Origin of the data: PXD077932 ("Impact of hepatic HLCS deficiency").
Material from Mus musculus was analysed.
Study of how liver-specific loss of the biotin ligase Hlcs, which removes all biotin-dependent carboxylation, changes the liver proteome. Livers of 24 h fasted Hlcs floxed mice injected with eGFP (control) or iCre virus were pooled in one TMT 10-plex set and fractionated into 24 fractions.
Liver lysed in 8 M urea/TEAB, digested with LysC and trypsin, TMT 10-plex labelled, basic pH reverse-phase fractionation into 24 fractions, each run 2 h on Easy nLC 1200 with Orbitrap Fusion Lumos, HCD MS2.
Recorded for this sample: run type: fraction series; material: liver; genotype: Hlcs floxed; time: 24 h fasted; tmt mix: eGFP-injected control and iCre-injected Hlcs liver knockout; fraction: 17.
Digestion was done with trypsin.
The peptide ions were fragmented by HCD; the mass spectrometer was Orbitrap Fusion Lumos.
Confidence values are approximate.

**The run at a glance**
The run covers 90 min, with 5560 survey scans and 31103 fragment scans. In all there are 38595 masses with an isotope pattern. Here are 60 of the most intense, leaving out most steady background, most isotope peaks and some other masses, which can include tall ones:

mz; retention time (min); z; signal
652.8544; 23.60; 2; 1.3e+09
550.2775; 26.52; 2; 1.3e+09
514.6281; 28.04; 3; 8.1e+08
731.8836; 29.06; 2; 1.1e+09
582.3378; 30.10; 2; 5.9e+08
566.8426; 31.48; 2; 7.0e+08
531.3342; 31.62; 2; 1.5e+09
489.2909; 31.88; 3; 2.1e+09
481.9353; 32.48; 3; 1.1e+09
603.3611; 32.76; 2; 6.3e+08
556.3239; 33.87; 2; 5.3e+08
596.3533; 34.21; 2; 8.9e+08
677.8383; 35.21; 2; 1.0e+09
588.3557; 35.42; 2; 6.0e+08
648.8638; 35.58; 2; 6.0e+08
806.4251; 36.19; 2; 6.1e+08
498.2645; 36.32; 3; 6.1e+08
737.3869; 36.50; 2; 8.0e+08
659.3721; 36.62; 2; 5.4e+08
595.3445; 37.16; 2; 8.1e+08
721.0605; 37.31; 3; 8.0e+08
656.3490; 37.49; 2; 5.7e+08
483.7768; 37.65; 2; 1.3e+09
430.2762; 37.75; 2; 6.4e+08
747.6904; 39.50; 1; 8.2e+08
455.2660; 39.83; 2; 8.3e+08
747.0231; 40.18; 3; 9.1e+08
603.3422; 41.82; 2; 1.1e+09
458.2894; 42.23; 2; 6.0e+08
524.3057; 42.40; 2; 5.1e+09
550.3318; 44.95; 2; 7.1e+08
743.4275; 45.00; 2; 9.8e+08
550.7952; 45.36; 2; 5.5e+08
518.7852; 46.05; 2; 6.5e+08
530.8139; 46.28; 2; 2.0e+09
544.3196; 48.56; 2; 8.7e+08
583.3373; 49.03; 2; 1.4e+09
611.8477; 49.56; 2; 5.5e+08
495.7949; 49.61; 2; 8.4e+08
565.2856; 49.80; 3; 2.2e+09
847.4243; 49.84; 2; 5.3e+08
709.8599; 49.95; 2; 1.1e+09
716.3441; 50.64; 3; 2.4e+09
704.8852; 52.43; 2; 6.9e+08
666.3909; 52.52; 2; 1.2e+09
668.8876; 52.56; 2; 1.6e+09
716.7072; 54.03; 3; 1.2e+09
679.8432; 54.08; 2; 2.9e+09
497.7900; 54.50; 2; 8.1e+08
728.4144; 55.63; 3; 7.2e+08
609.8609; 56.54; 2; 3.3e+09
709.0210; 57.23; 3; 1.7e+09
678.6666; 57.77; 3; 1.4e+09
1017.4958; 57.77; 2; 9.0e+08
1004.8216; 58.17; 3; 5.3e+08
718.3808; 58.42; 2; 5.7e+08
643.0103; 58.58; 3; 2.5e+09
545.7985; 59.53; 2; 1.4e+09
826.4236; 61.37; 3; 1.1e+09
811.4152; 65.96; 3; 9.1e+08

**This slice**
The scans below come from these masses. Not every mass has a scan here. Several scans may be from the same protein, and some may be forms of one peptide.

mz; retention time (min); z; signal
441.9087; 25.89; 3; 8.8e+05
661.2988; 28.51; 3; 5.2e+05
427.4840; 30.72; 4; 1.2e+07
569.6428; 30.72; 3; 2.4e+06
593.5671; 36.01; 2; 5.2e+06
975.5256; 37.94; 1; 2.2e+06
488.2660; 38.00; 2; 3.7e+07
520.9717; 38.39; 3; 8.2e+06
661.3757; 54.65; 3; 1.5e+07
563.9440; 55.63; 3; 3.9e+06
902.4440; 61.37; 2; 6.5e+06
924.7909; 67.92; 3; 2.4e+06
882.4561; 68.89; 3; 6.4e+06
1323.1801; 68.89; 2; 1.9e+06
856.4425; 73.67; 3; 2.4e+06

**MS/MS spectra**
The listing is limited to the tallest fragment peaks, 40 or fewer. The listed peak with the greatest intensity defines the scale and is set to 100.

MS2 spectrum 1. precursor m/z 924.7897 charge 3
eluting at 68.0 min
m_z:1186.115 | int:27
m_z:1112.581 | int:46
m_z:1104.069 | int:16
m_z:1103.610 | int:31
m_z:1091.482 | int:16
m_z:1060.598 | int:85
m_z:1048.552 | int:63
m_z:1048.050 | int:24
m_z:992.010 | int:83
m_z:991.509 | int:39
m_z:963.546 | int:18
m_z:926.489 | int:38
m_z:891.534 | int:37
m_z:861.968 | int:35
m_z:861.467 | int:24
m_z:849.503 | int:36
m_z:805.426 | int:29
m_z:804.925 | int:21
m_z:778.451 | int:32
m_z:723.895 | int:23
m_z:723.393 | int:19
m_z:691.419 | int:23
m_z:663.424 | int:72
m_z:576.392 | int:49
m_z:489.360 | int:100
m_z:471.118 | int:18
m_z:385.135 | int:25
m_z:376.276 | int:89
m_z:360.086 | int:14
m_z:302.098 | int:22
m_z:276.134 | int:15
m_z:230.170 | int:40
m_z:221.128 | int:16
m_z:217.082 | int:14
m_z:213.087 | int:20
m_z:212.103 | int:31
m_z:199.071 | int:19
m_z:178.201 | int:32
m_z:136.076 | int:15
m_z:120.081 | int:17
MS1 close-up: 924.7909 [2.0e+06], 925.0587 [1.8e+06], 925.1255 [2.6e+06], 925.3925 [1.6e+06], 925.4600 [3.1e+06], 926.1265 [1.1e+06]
Peptide call: DGETFQLMELYGREPDLSSDIK[+229.1629]
Probability: 98%
Competing matches: none found
Marked peaks:
m_z:1186.115 | int:27 | id:unknown
m_z:1112.581 | int:46 | id:unknown
m_z:1104.069 | int:16 | id:unknown
m_z:1103.610 | int:31 | id:y8
m_z:1091.482 | int:16 | id:unknown
m_z:1060.598 | int:85 | id:unknown
m_z:1048.552 | int:63 | id:unknown
m_z:1048.050 | int:24 | id:y16++
m_z:992.010 | int:83 | id:y15++ isotope
m_z:991.509 | int:39 | id:y15++
m_z:963.546 | int:18 | id:unknown
m_z:926.489 | int:38 | id:unknown
m_z:891.534 | int:37 | id:y6
m_z:861.968 | int:35 | id:y13++ isotope
m_z:861.467 | int:24 | id:y13++
m_z:849.503 | int:36 | id:unknown
m_z:805.426 | int:29 | id:y12++ isotope
m_z:804.925 | int:21 | id:y12++
m_z:778.451 | int:32 | id:y5
m_z:723.895 | int:23 | id:y11++ isotope
m_z:723.393 | int:19 | id:y11++
m_z:691.419 | int:23 | id:y4
m_z:663.424 | int:72 | id:unknown
m_z:576.392 | int:49 | id:unknown
m_z:489.360 | int:100 | id:y2
m_z:471.118 | int:18 | id:unknown
m_z:385.135 | int:25 | id:b4-H2O
m_z:376.276 | int:89 | id:y1
m_z:360.086 | int:14 | id:unknown
m_z:302.098 | int:22 | id:b3
m_z:276.134 | int:15 | id:unknown
m_z:230.170 | int:40 | id:tag ion
m_z:221.128 | int:16 | id:unknown
m_z:217.082 | int:14 | id:unknown
m_z:213.087 | int:20 | id:unknown
m_z:212.103 | int:31 | id:unknown
m_z:199.071 | int:19 | id:unknown
m_z:178.201 | int:32 | id:unknown
m_z:136.076 | int:15 | id:Y immonium
m_z:120.081 | int:17 | id:F immonium

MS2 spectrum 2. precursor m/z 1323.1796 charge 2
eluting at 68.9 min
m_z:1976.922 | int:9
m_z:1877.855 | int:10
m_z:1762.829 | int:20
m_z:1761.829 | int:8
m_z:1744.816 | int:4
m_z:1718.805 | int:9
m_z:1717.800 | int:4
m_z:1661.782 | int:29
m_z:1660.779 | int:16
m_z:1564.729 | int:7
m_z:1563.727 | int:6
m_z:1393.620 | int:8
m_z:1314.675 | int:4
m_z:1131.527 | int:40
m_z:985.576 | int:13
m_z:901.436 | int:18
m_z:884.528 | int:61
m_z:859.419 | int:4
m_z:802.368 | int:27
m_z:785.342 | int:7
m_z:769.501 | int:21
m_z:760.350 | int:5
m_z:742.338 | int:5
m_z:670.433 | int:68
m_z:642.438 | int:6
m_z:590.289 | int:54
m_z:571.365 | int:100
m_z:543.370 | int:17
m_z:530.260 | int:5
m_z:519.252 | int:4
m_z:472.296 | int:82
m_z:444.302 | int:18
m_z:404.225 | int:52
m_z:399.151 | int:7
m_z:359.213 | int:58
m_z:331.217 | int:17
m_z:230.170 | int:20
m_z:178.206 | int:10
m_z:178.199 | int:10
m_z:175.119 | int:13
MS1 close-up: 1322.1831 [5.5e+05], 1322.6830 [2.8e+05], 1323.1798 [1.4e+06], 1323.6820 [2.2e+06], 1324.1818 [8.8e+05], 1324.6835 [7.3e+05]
Peptide call: [+229.1629]-ELVVVDTPGIFDTEVPDADTQR
Probability: 99%
Competing matches: none found
Marked peaks:
m_z:1976.922 | int:9 | id:unknown
m_z:1877.855 | int:10 | id:unknown
m_z:1762.829 | int:20 | id:unknown
m_z:1761.829 | int:8 | id:y16
m_z:1744.816 | int:4 | id:unknown
m_z:1718.805 | int:9 | id:unknown
m_z:1717.800 | int:4 | id:unknown
m_z:1661.782 | int:29 | id:y15 isotope
m_z:1660.779 | int:16 | id:y15
m_z:1564.729 | int:7 | id:y14 isotope
m_z:1563.727 | int:6 | id:y14
m_z:1393.620 | int:8 | id:y12
m_z:1314.675 | int:4 | id:prec-NH3++
m_z:1131.527 | int:40 | id:y10
m_z:985.576 | int:13 | id:b7
m_z:901.436 | int:18 | id:y8
m_z:884.528 | int:61 | id:b6
m_z:859.419 | int:4 | id:unknown
m_z:802.368 | int:27 | id:y7
m_z:785.342 | int:7 | id:y7-NH3
m_z:769.501 | int:21 | id:b5
m_z:760.350 | int:5 | id:unknown
m_z:742.338 | int:5 | id:unknown
m_z:670.433 | int:68 | id:b4
m_z:642.438 | int:6 | id:a4
m_z:590.289 | int:54 | id:y5
m_z:571.365 | int:100 | id:b3
m_z:543.370 | int:17 | id:a3
m_z:530.260 | int:5 | id:internal-PGIFD
m_z:519.252 | int:4 | id:y4
m_z:472.296 | int:82 | id:b2
m_z:444.302 | int:18 | id:a2
m_z:404.225 | int:52 | id:y3
m_z:399.151 | int:7 | id:internal-PDAD
m_z:359.213 | int:58 | id:b1
m_z:331.217 | int:17 | id:a1
m_z:230.170 | int:20 | id:tag ion
m_z:178.206 | int:10 | id:unknown
m_z:178.199 | int:10 | id:unknown
m_z:175.119 | int:13 | id:y1

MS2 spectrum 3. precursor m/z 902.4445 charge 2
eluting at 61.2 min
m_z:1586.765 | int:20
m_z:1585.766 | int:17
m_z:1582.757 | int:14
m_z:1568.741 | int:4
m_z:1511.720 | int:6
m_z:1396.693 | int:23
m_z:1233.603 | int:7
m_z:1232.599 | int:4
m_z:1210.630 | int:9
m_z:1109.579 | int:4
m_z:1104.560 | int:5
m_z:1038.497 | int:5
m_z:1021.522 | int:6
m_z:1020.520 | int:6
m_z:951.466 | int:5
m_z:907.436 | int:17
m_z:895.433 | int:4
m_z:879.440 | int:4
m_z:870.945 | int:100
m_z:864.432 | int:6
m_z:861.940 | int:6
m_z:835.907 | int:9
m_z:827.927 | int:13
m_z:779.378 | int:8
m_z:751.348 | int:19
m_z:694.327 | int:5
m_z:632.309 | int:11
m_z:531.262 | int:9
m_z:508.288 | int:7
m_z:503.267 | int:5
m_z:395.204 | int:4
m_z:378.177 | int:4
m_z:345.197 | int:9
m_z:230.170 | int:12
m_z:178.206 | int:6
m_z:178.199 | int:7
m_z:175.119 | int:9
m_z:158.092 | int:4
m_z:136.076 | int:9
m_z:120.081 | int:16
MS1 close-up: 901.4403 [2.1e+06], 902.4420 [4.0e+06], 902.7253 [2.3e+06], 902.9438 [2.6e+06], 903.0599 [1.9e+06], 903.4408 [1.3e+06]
Peptide call: [+229.1629]-DGETFQLM[+15.9949]ELYGR
Probability: 99%
Competing matches: none found
Marked peaks:
m_z:1586.765 | int:20 | id:unknown
m_z:1585.766 | int:17 | id:unknown
m_z:1582.757 | int:14 | id:unknown
m_z:1568.741 | int:4 | id:unknown
m_z:1511.720 | int:6 | id:unknown
m_z:1396.693 | int:23 | id:unknown
m_z:1233.603 | int:7 | id:unknown
m_z:1232.599 | int:4 | id:b9-CH4SO
m_z:1210.630 | int:9 | id:unknown
m_z:1109.579 | int:4 | id:unknown
m_z:1104.560 | int:5 | id:unknown
m_z:1038.497 | int:5 | id:unknown
m_z:1021.522 | int:6 | id:b7 isotope
m_z:1020.520 | int:6 | id:b7
m_z:951.466 | int:5 | id:unknown
m_z:907.436 | int:17 | id:b6
m_z:895.433 | int:4 | id:unknown
m_z:879.440 | int:4 | id:y7-H2O
m_z:870.945 | int:100 | id:unknown
m_z:864.432 | int:6 | id:unknown
m_z:861.940 | int:6 | id:unknown
m_z:835.907 | int:9 | id:unknown
m_z:827.927 | int:13 | id:unknown
m_z:779.378 | int:8 | id:b5
m_z:751.348 | int:19 | id:unknown
m_z:694.327 | int:5 | id:unknown
m_z:632.309 | int:11 | id:b4
m_z:531.262 | int:9 | id:b3
m_z:508.288 | int:7 | id:y4
m_z:503.267 | int:5 | id:a3
m_z:395.204 | int:4 | id:y3
m_z:378.177 | int:4 | id:y3-NH3
m_z:345.197 | int:9 | id:b1
m_z:230.170 | int:12 | id:tag ion
m_z:178.206 | int:6 | id:unknown
m_z:178.199 | int:7 | id:unknown
m_z:175.119 | int:9 | id:y1
m_z:158.092 | int:4 | id:y1-NH3
m_z:136.076 | int:9 | id:Y immonium
m_z:120.081 | int:16 | id:F immonium

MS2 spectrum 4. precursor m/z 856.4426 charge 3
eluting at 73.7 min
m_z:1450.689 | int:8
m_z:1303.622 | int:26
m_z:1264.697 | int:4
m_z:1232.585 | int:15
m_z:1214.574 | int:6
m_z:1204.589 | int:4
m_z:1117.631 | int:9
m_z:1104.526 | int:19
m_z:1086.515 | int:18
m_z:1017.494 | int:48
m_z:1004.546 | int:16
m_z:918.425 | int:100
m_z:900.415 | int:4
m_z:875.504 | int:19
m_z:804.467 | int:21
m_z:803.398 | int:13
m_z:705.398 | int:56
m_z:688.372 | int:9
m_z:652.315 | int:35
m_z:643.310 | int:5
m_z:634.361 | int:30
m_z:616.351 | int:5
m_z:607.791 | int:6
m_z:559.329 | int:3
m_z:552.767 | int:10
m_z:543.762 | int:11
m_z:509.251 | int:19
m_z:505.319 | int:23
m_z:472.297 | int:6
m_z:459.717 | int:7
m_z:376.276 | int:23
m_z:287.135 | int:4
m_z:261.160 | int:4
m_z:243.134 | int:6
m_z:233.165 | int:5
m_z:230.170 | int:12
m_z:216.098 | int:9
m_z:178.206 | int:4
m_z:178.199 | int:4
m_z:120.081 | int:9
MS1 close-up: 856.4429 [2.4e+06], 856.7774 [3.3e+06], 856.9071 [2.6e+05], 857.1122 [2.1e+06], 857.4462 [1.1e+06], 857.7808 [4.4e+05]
Peptide call: [+229.1629]-LESEDDVSQAFLEAVAEEK[+229.1629]
Probability: 99%
Competing matches: none found
Marked peaks:
m_z:1450.689 | int:8 | id:b11
m_z:1303.622 | int:26 | id:b10
m_z:1264.697 | int:4 | id:y9
m_z:1232.585 | int:15 | id:b9
m_z:1214.574 | int:6 | id:b9-H2O
m_z:1204.589 | int:4 | id:a9
m_z:1117.631 | int:9 | id:y8
m_z:1104.526 | int:19 | id:b8
m_z:1086.515 | int:18 | id:b8-H2O
m_z:1017.494 | int:48 | id:b7
m_z:1004.546 | int:16 | id:y7
m_z:918.425 | int:100 | id:b6
m_z:900.415 | int:4 | id:b6-H2O
m_z:875.504 | int:19 | id:y6
m_z:804.467 | int:21 | id:y5
m_z:803.398 | int:13 | id:b5
m_z:705.398 | int:56 | id:y4
m_z:688.372 | int:9 | id:b4
m_z:652.315 | int:35 | id:unknown
m_z:643.310 | int:5 | id:unknown
m_z:634.361 | int:30 | id:y3
m_z:616.351 | int:5 | id:y3-H2O
m_z:607.791 | int:6 | id:unknown
m_z:559.329 | int:3 | id:b3
m_z:552.767 | int:10 | id:unknown
m_z:543.762 | int:11 | id:unknown
m_z:509.251 | int:19 | id:unknown
m_z:505.319 | int:23 | id:y2
m_z:472.297 | int:6 | id:b2
m_z:459.717 | int:7 | id:unknown
m_z:376.276 | int:23 | id:y1
m_z:287.135 | int:4 | id:internal-SQA
m_z:261.160 | int:4 | id:internal-FL
m_z:243.134 | int:6 | id:internal-LE
m_z:233.165 | int:5 | id:internal-FL-CO
m_z:230.170 | int:12 | id:tag ion
m_z:216.098 | int:9 | id:internal-SQ
m_z:178.206 | int:4 | id:unknown
m_z:178.199 | int:4 | id:unknown
m_z:120.081 | int:9 | id:F immonium

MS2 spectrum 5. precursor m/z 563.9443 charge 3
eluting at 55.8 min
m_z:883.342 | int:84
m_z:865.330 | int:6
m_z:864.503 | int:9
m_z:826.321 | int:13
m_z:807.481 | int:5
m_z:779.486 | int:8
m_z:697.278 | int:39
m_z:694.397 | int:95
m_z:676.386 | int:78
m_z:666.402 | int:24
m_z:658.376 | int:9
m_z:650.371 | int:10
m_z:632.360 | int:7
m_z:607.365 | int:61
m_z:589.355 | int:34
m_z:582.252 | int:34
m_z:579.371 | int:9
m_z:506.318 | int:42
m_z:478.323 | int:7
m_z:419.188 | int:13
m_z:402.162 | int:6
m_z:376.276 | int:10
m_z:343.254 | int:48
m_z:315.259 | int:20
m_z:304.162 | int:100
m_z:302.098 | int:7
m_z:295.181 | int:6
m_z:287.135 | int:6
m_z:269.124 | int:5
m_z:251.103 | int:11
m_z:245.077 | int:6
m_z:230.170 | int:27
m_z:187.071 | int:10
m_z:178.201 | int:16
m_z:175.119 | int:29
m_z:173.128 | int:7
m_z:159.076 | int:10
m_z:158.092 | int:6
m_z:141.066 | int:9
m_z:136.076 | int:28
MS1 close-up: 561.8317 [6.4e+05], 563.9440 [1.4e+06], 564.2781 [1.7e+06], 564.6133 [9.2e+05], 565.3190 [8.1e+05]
Peptide call: [+229.1629]-IYTSIGEDYDER
Probability: 99%
Competing matches: none found
Marked peaks:
m_z:883.342 | int:84 | id:y7
m_z:865.330 | int:6 | id:y7-H2O
m_z:864.503 | int:9 | id:b6
m_z:826.321 | int:13 | id:y6
m_z:807.481 | int:5 | id:b5
m_z:779.486 | int:8 | id:a5
m_z:697.278 | int:39 | id:y5
m_z:694.397 | int:95 | id:b4
m_z:676.386 | int:78 | id:b4-H2O
m_z:666.402 | int:24 | id:a4
m_z:658.376 | int:9 | id:unknown
m_z:650.371 | int:10 | id:unknown
m_z:632.360 | int:7 | id:unknown
m_z:607.365 | int:61 | id:b3
m_z:589.355 | int:34 | id:b3-H2O
m_z:582.252 | int:34 | id:y4
m_z:579.371 | int:9 | id:a3
m_z:506.318 | int:42 | id:b2
m_z:478.323 | int:7 | id:a2
m_z:419.188 | int:13 | id:y3
m_z:402.162 | int:6 | id:y3-NH3
m_z:376.276 | int:10 | id:unknown
m_z:343.254 | int:48 | id:b1
m_z:315.259 | int:20 | id:a1
m_z:304.162 | int:100 | id:y2
m_z:302.098 | int:7 | id:internal-GED
m_z:295.181 | int:6 | id:unknown
m_z:287.135 | int:6 | id:y2-NH3
m_z:269.124 | int:5 | id:unknown
m_z:251.103 | int:11 | id:unknown
m_z:245.077 | int:6 | id:internal-ED
m_z:230.170 | int:27 | id:tag ion
m_z:187.071 | int:10 | id:internal-GE
m_z:178.201 | int:16 | id:unknown
m_z:175.119 | int:29 | id:y1
m_z:173.128 | int:7 | id:unknown
m_z:159.076 | int:10 | id:internal-GE-CO
m_z:158.092 | int:6 | id:y1-NH3
m_z:141.066 | int:9 | id:unknown
m_z:136.076 | int:28 | id:Y immonium

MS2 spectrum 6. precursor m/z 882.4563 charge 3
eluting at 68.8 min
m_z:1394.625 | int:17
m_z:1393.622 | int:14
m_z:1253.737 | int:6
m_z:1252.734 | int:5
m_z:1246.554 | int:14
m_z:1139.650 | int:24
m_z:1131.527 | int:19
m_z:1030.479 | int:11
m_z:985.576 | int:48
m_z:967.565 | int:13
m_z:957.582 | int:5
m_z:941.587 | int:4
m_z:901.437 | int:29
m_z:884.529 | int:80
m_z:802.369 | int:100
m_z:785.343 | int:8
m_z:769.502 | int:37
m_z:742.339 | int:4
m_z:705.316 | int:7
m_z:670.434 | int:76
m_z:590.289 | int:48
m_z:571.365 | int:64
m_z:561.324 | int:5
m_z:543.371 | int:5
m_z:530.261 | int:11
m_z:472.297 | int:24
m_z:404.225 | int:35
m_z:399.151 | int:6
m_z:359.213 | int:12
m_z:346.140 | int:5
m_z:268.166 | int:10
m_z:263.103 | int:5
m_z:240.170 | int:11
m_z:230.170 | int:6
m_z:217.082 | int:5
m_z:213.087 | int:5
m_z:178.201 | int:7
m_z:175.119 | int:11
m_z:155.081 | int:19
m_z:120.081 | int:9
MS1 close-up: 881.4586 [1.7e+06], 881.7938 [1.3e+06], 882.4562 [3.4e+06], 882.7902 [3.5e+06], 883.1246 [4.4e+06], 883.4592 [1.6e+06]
Same neutral mass as scan 2, at another charge and at about the same time. Recurring here: scan 2's b7, y1, y3, y5, y7, y8, y10 and y12.
Peptide call: [+229.1629]-ELVVVDTPGIFDTEVPDADTQR
Probability: 99%
Competing matches: none found
Marked peaks:
m_z:1394.625 | int:17 | id:y12 isotope
m_z:1393.622 | int:14 | id:y12
m_z:1253.737 | int:6 | id:b10 isotope
m_z:1252.734 | int:5 | id:b10
m_z:1246.554 | int:14 | id:y11
m_z:1139.650 | int:24 | id:b9
m_z:1131.527 | int:19 | id:y10
m_z:1030.479 | int:11 | id:y9
m_z:985.576 | int:48 | id:b7
m_z:967.565 | int:13 | id:b7-H2O
m_z:957.582 | int:5 | id:a7
m_z:941.587 | int:4 | id:unknown
m_z:901.437 | int:29 | id:y8
m_z:884.529 | int:80 | id:b6
m_z:802.369 | int:100 | id:y7
m_z:785.343 | int:8 | id:y7-NH3
m_z:769.502 | int:37 | id:b5
m_z:742.339 | int:4 | id:unknown
m_z:705.316 | int:7 | id:y6
m_z:670.434 | int:76 | id:b4
m_z:590.289 | int:48 | id:y5
m_z:571.365 | int:64 | id:b3
m_z:561.324 | int:5 | id:unknown
m_z:543.371 | int:5 | id:a3
m_z:530.261 | int:11 | id:internal-PGIFD
m_z:472.297 | int:24 | id:b2
m_z:404.225 | int:35 | id:y3
m_z:399.151 | int:6 | id:internal-PDAD
m_z:359.213 | int:12 | id:b1
m_z:346.140 | int:5 | id:unknown
m_z:268.166 | int:10 | id:internal-PGI
m_z:263.103 | int:5 | id:internal-FD
m_z:240.170 | int:11 | id:unknown
m_z:230.170 | int:6 | id:tag ion
m_z:217.082 | int:5 | id:internal-DT
m_z:213.087 | int:5 | id:internal-PD
m_z:178.201 | int:7 | id:unknown
m_z:175.119 | int:11 | id:y1
m_z:155.081 | int:19 | id:internal-PG
m_z:120.081 | int:9 | id:F immonium

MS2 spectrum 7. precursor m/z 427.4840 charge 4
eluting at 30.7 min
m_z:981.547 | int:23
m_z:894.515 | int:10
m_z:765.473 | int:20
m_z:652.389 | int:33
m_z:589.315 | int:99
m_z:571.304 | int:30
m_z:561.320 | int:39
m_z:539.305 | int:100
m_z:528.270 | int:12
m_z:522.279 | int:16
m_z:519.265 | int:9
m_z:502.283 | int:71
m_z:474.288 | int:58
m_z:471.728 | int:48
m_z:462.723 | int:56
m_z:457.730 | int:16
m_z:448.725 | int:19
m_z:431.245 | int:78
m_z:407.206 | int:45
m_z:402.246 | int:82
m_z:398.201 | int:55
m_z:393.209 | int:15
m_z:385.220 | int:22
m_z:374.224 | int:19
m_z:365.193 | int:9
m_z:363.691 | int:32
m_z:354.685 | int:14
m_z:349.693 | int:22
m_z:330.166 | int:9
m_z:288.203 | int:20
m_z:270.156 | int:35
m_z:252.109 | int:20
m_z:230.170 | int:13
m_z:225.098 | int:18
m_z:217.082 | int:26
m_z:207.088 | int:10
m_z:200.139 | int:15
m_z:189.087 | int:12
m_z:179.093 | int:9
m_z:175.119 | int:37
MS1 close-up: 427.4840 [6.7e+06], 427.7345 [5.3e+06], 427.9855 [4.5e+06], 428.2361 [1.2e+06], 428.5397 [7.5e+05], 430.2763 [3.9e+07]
Peptide call: [+229.1629]-SGGASHSELIHNLR
Probability: 99%
Competing matches: none found
Marked peaks:
m_z:981.547 | int:23 | id:y8
m_z:894.515 | int:10 | id:y7
m_z:765.473 | int:20 | id:y6
m_z:652.389 | int:33 | id:y5
m_z:589.315 | int:99 | id:b5
m_z:571.304 | int:30 | id:b5-H2O
m_z:561.320 | int:39 | id:a5
m_z:539.305 | int:100 | id:y4
m_z:528.270 | int:12 | id:b9++
m_z:522.279 | int:16 | id:y4-NH3
m_z:519.265 | int:9 | id:b9-H2O++
m_z:502.283 | int:71 | id:b4
m_z:474.288 | int:58 | id:a4
m_z:471.728 | int:48 | id:b8++
m_z:462.723 | int:56 | id:b8-H2O++
m_z:457.730 | int:16 | id:unknown
m_z:448.725 | int:19 | id:unknown
m_z:431.245 | int:78 | id:b3
m_z:407.206 | int:45 | id:b7++
m_z:402.246 | int:82 | id:y3
m_z:398.201 | int:55 | id:b7-H2O++
m_z:393.209 | int:15 | id:unknown
m_z:385.220 | int:22 | id:y3-NH3
m_z:374.224 | int:19 | id:b2
m_z:365.193 | int:9 | id:internal-IHN
m_z:363.691 | int:32 | id:b6++
m_z:354.685 | int:14 | id:b6-H2O++
m_z:349.693 | int:22 | id:unknown
m_z:330.166 | int:9 | id:internal-SEL
m_z:288.203 | int:20 | id:y2
m_z:270.156 | int:35 | id:y4++
m_z:252.109 | int:20 | id:internal-HN
m_z:230.170 | int:13 | id:tag ion
m_z:225.098 | int:18 | id:internal-SH
m_z:217.082 | int:26 | id:internal-SE
m_z:207.088 | int:10 | id:internal-SH-H2O
m_z:200.139 | int:15 | id:unknown
m_z:189.087 | int:12 | id:internal-SE-CO
m_z:179.093 | int:9 | id:unknown
m_z:175.119 | int:37 | id:y1

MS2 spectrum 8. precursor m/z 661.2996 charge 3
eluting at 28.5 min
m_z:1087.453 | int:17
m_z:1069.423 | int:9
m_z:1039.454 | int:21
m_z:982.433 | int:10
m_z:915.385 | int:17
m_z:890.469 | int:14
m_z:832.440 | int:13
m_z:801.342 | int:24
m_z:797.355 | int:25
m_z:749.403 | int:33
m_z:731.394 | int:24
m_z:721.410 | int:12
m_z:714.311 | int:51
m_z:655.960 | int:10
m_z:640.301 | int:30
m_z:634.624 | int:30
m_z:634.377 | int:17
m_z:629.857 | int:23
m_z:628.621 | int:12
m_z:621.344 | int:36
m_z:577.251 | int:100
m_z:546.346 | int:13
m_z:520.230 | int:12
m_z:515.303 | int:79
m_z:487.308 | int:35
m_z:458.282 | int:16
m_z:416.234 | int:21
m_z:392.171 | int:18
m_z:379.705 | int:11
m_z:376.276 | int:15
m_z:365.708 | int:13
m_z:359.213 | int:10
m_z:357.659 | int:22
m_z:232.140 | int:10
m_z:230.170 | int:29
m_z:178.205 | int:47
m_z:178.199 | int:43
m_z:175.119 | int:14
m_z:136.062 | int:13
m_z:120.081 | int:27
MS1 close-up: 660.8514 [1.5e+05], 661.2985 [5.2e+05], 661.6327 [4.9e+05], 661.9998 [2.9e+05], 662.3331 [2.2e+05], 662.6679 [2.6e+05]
Peptide call: [+229.1629]-EGVFSM[+15.9949]GNNSHGQC[+57.0215]GR
Probability: 99%
Competing matches: none found
Marked peaks:
m_z:1087.453 | int:17 | id:unknown
m_z:1069.423 | int:9 | id:y10-NH3
m_z:1039.454 | int:21 | id:unknown
m_z:982.433 | int:10 | id:unknown
m_z:915.385 | int:17 | id:y8
m_z:890.469 | int:14 | id:unknown
m_z:832.440 | int:13 | id:b6-CH4SO
m_z:801.342 | int:24 | id:y7
m_z:797.355 | int:25 | id:unknown
m_z:749.403 | int:33 | id:b5
m_z:731.394 | int:24 | id:b5-H2O
m_z:721.410 | int:12 | id:a5
m_z:714.311 | int:51 | id:y6
m_z:655.960 | int:10 | id:unknown
m_z:640.301 | int:30 | id:unknown
m_z:634.624 | int:30 | id:unknown
m_z:634.377 | int:17 | id:unknown
m_z:629.857 | int:23 | id:unknown
m_z:628.621 | int:12 | id:unknown
m_z:621.344 | int:36 | id:unknown
m_z:577.251 | int:100 | id:y5
m_z:546.346 | int:13 | id:unknown
m_z:520.230 | int:12 | id:y4
m_z:515.303 | int:79 | id:b3
m_z:487.308 | int:35 | id:a3
m_z:458.282 | int:16 | id:unknown
m_z:416.234 | int:21 | id:b2
m_z:392.171 | int:18 | id:y3
m_z:379.705 | int:11 | id:unknown
m_z:376.276 | int:15 | id:unknown
m_z:365.708 | int:13 | id:unknown
m_z:359.213 | int:10 | id:b1
m_z:357.659 | int:22 | id:y6++
m_z:232.140 | int:10 | id:y2
m_z:230.170 | int:29 | id:tag ion
m_z:178.205 | int:47 | id:unknown
m_z:178.199 | int:43 | id:unknown
m_z:175.119 | int:14 | id:y1
m_z:136.062 | int:13 | id:unknown
m_z:120.081 | int:27 | id:F immonium

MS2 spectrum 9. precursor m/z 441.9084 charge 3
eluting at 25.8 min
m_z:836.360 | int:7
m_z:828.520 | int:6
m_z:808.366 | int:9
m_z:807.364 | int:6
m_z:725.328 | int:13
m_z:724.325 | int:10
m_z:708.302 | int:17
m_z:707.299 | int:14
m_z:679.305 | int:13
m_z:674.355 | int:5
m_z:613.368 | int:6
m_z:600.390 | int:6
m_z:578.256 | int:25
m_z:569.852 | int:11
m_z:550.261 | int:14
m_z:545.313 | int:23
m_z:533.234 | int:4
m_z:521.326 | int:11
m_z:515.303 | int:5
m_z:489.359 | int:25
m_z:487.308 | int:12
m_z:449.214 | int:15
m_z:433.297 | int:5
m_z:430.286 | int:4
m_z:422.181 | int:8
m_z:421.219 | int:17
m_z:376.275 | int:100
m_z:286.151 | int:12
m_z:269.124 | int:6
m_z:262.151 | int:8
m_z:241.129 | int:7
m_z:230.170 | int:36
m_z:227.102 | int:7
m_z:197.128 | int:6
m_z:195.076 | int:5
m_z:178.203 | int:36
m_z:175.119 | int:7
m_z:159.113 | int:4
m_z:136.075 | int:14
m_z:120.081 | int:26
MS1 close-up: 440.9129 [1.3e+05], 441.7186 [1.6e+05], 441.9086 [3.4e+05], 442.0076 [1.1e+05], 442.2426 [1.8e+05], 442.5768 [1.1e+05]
Peptide call: REYEEQIK[+229.1629]
Probability: 99%
Competing matches: none found
Marked peaks:
m_z:836.360 | int:7 | id:unknown
m_z:828.520 | int:6 | id:unknown
m_z:808.366 | int:9 | id:unknown
m_z:807.364 | int:6 | id:unknown
m_z:725.328 | int:13 | id:unknown
m_z:724.325 | int:10 | id:unknown
m_z:708.302 | int:17 | id:unknown
m_z:707.299 | int:14 | id:b5
m_z:679.305 | int:13 | id:a5
m_z:674.355 | int:5 | id:unknown
m_z:613.368 | int:6 | id:unknown
m_z:600.390 | int:6 | id:y3-NH3
m_z:578.256 | int:25 | id:b4
m_z:569.852 | int:11 | id:unknown
m_z:550.261 | int:14 | id:a4
m_z:545.313 | int:23 | id:unknown
m_z:533.234 | int:4 | id:unknown
m_z:521.326 | int:11 | id:unknown
m_z:515.303 | int:5 | id:unknown
m_z:489.359 | int:25 | id:y2
m_z:487.308 | int:12 | id:unknown
m_z:449.214 | int:15 | id:b3
m_z:433.297 | int:5 | id:unknown
m_z:430.286 | int:4 | id:unknown
m_z:422.181 | int:8 | id:unknown
m_z:421.219 | int:17 | id:a3
m_z:376.275 | int:100 | id:y1
m_z:286.151 | int:12 | id:b2
m_z:269.124 | int:6 | id:b2-NH3
m_z:262.151 | int:8 | id:unknown
m_z:241.129 | int:7 | id:unknown
m_z:230.170 | int:36 | id:tag ion
m_z:227.102 | int:7 | id:unknown
m_z:197.128 | int:6 | id:unknown
m_z:195.076 | int:5 | id:unknown
m_z:178.203 | int:36 | id:unknown
m_z:175.119 | int:7 | id:unknown
m_z:159.113 | int:4 | id:unknown
m_z:136.075 | int:14 | id:Y immonium
m_z:120.081 | int:26 | id:unknown

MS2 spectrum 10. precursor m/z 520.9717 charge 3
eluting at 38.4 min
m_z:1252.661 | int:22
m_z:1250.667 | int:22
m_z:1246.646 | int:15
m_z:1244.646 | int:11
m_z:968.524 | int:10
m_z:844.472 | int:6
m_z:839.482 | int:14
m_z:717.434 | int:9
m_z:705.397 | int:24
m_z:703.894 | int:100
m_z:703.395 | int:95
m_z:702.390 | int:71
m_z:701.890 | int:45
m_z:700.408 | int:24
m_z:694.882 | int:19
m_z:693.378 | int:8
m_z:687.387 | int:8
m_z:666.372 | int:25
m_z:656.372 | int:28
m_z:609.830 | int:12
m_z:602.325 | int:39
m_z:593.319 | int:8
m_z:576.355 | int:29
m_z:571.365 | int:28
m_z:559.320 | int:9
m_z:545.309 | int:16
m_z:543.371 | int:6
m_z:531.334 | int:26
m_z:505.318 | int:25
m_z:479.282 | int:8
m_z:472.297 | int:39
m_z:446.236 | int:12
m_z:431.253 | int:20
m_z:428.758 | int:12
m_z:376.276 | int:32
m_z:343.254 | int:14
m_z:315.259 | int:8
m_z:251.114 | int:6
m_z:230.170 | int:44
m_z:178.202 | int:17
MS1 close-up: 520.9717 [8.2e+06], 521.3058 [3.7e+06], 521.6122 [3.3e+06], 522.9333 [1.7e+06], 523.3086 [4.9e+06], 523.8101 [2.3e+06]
Peptide call: [+229.1629]-LEVEREAEK[+229.1629]
Probability: 99%
Competing matches: none found
Marked peaks:
m_z:1252.661 | int:22 | id:unknown
m_z:1250.667 | int:22 | id:unknown
m_z:1246.646 | int:15 | id:unknown
m_z:1244.646 | int:11 | id:unknown
m_z:968.524 | int:10 | id:b6-NH3
m_z:844.472 | int:6 | id:y5-NH3
m_z:839.482 | int:14 | id:b5-NH3
m_z:717.434 | int:9 | id:unknown
m_z:705.397 | int:24 | id:y4
m_z:703.894 | int:100 | id:unknown
m_z:703.395 | int:95 | id:unknown
m_z:702.390 | int:71 | id:unknown
m_z:701.890 | int:45 | id:unknown
m_z:700.408 | int:24 | id:b4
m_z:694.882 | int:19 | id:unknown
m_z:693.378 | int:8 | id:unknown
m_z:687.387 | int:8 | id:y4-H2O
m_z:666.372 | int:25 | id:unknown
m_z:656.372 | int:28 | id:unknown
m_z:609.830 | int:12 | id:y8++
m_z:602.325 | int:39 | id:unknown
m_z:593.319 | int:8 | id:b8++
m_z:576.355 | int:29 | id:y3
m_z:571.365 | int:28 | id:b3
m_z:559.320 | int:9 | id:unknown
m_z:545.309 | int:16 | id:y7++
m_z:543.371 | int:6 | id:a3
m_z:531.334 | int:26 | id:unknown
m_z:505.318 | int:25 | id:y2
m_z:479.282 | int:8 | id:unknown
m_z:472.297 | int:39 | id:b2
m_z:446.236 | int:12 | id:unknown
m_z:431.253 | int:20 | id:y5++
m_z:428.758 | int:12 | id:b5++
m_z:376.276 | int:32 | id:y1
m_z:343.254 | int:14 | id:b1
m_z:315.259 | int:8 | id:a1
m_z:251.114 | int:6 | id:unknown
m_z:230.170 | int:44 | id:tag ion
m_z:178.202 | int:17 | id:unknown

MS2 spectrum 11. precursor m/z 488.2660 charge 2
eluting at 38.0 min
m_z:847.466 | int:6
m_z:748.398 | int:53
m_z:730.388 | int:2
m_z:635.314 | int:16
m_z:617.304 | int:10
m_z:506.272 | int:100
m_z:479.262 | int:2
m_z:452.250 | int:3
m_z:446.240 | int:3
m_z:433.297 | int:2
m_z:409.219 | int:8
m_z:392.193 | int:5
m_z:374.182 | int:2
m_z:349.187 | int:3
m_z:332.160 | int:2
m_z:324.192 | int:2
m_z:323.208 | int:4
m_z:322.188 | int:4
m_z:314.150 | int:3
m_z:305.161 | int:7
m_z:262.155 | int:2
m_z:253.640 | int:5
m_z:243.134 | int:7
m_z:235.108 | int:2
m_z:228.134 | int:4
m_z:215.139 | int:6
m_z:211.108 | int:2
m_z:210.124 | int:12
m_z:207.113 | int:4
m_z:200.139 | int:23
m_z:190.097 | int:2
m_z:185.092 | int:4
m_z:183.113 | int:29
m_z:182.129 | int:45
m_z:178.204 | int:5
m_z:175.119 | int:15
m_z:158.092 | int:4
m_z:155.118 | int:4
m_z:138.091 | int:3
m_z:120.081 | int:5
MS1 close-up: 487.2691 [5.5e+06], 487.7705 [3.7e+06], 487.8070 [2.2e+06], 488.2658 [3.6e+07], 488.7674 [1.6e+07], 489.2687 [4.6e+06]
Peptide call: QVLEPSFR
Probability: 99%
Competing matches: none found
Marked peaks:
m_z:847.466 | int:6 | id:y7
m_z:748.398 | int:53 | id:y6
m_z:730.388 | int:2 | id:y6-H2O
m_z:635.314 | int:16 | id:y5
m_z:617.304 | int:10 | id:y5-H2O
m_z:506.272 | int:100 | id:y4
m_z:479.262 | int:2 | id:prec-H2O++
m_z:452.250 | int:3 | id:b4-H2O
m_z:446.240 | int:3 | id:unknown
m_z:433.297 | int:2 | id:unknown
m_z:409.219 | int:8 | id:y3
m_z:392.193 | int:5 | id:y3-NH3
m_z:374.182 | int:2 | id:unknown
m_z:349.187 | int:3 | id:unknown
m_z:332.160 | int:2 | id:internal-PSF
m_z:324.192 | int:2 | id:b3-NH3
m_z:323.208 | int:4 | id:b3-H2O
m_z:322.188 | int:4 | id:y2
m_z:314.150 | int:3 | id:internal-PSF-H2O
m_z:305.161 | int:7 | id:y2-NH3
m_z:262.155 | int:2 | id:unknown
m_z:253.640 | int:5 | id:y4++
m_z:243.134 | int:7 | id:internal-LE
m_z:235.108 | int:2 | id:internal-SF
m_z:228.134 | int:4 | id:b2
m_z:215.139 | int:6 | id:internal-LE-CO
m_z:211.108 | int:2 | id:b2-NH3
m_z:210.124 | int:12 | id:b2-H2O
m_z:207.113 | int:4 | id:internal-SF-CO
m_z:200.139 | int:23 | id:a2
m_z:190.097 | int:2 | id:unknown
m_z:185.092 | int:4 | id:internal-PS
m_z:183.113 | int:29 | id:unknown
m_z:182.129 | int:45 | id:unknown
m_z:178.204 | int:5 | id:unknown
m_z:175.119 | int:15 | id:y1
m_z:158.092 | int:4 | id:y1-NH3
m_z:155.118 | int:4 | id:unknown
m_z:138.091 | int:3 | id:unknown
m_z:120.081 | int:5 | id:F immonium

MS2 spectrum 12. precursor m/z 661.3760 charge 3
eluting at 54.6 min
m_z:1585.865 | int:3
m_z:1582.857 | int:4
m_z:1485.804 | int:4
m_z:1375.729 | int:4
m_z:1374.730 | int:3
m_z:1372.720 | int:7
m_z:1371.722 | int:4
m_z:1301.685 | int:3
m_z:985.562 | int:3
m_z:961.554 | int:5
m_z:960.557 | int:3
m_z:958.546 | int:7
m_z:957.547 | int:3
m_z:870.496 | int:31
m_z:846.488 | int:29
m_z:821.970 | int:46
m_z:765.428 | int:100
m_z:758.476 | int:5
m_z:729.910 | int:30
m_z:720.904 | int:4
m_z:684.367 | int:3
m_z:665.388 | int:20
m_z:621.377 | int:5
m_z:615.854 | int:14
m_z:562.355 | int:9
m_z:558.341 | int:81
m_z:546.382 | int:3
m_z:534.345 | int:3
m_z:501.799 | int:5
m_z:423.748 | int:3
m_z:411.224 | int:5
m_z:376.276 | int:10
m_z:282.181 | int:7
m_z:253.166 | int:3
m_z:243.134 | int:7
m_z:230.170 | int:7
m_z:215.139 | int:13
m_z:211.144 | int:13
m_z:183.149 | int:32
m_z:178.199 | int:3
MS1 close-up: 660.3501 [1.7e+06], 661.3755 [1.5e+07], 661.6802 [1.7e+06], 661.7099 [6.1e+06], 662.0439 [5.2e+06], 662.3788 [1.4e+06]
Peptide call: LEPLAEVDLRPQSSAK[+229.1629]
Probability: 99%
Competing matches: none found
Marked peaks:
m_z:1585.865 | int:3 | id:unknown
m_z:1582.857 | int:4 | id:unknown
m_z:1485.804 | int:4 | id:unknown
m_z:1375.729 | int:4 | id:unknown
m_z:1374.730 | int:3 | id:unknown
m_z:1372.720 | int:7 | id:unknown
m_z:1371.722 | int:4 | id:unknown
m_z:1301.685 | int:3 | id:unknown
m_z:985.562 | int:3 | id:y7-NH3
m_z:961.554 | int:5 | id:unknown
m_z:960.557 | int:3 | id:unknown
m_z:958.546 | int:7 | id:unknown
m_z:957.547 | int:3 | id:unknown
m_z:870.496 | int:31 | id:y14++
m_z:846.488 | int:29 | id:y6
m_z:821.970 | int:46 | id:y13++
m_z:765.428 | int:100 | id:y12++
m_z:758.476 | int:5 | id:unknown
m_z:729.910 | int:30 | id:y11++
m_z:720.904 | int:4 | id:y11-H2O++
m_z:684.367 | int:3 | id:unknown
m_z:665.388 | int:20 | id:y10++
m_z:621.377 | int:5 | id:y4
m_z:615.854 | int:14 | id:y9++
m_z:562.355 | int:9 | id:unknown
m_z:558.341 | int:81 | id:y8++
m_z:546.382 | int:3 | id:unknown
m_z:534.345 | int:3 | id:y3
m_z:501.799 | int:5 | id:y7++
m_z:423.748 | int:3 | id:y6++
m_z:411.224 | int:5 | id:internal-EPLA
m_z:376.276 | int:10 | id:y1
m_z:282.181 | int:7 | id:internal-PLA
m_z:253.166 | int:3 | id:unknown
m_z:243.134 | int:7 | id:b2
m_z:230.170 | int:7 | id:tag ion
m_z:215.139 | int:13 | id:a2
m_z:211.144 | int:13 | id:internal-PL
m_z:183.149 | int:32 | id:internal-PL-CO
m_z:178.199 | int:3 | id:unknown

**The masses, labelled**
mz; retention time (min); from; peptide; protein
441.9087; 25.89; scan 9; REYEEQIK[+229.1629]; Gimap4
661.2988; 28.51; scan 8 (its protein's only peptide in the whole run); [+229.1629]-EGVFSM[+15.9949]GNNSHGQC[+57.0215]GR; Rcc1l (rests on one peptide)
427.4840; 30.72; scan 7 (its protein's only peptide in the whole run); [+229.1629]-SGGASHSELIHNLR; Pcmt1 (rests on one peptide)
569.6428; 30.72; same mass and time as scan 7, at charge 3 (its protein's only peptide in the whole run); [+229.1629]-SGGASHSELIHNLR; Pcmt1 (rests on one peptide)
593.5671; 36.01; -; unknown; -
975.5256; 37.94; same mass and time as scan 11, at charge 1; QVLEPSFR; Eef1g
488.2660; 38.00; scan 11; QVLEPSFR; Eef1g
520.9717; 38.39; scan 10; [+229.1629]-LEVEREAEK[+229.1629]; Lrrc59
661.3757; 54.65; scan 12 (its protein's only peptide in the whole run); LEPLAEVDLRPQSSAK[+229.1629]; Tbcel (rests on one peptide)
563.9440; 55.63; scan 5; [+229.1629]-IYTSIGEDYDER; Phb1
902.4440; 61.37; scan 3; [+229.1629]-DGETFQLM[+15.9949]ELYGR; Mup20
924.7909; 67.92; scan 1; DGETFQLMELYGREPDLSSDIK[+229.1629]; Mup20
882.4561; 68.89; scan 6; [+229.1629]-ELVVVDTPGIFDTEVPDADTQR; Gimap4
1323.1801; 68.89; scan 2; [+229.1629]-ELVVVDTPGIFDTEVPDADTQR; Gimap4
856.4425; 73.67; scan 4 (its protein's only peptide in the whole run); [+229.1629]-LESEDDVSQAFLEAVAEEK[+229.1629]; Mylk (rests on one peptide)

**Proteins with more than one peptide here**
- Scans 1 and 3: 2 peptides of Major urinary protein 20 (Mup20, Q5FW60). These scans cover residues 129-150 of its 181 residues.
- Scans 2, 6 and 9: 2 peptides of GTPase IMAP family member 4 (Gimap4, Q99JY3). These scans cover residues 80-101 and 257-264 of its 328 residues.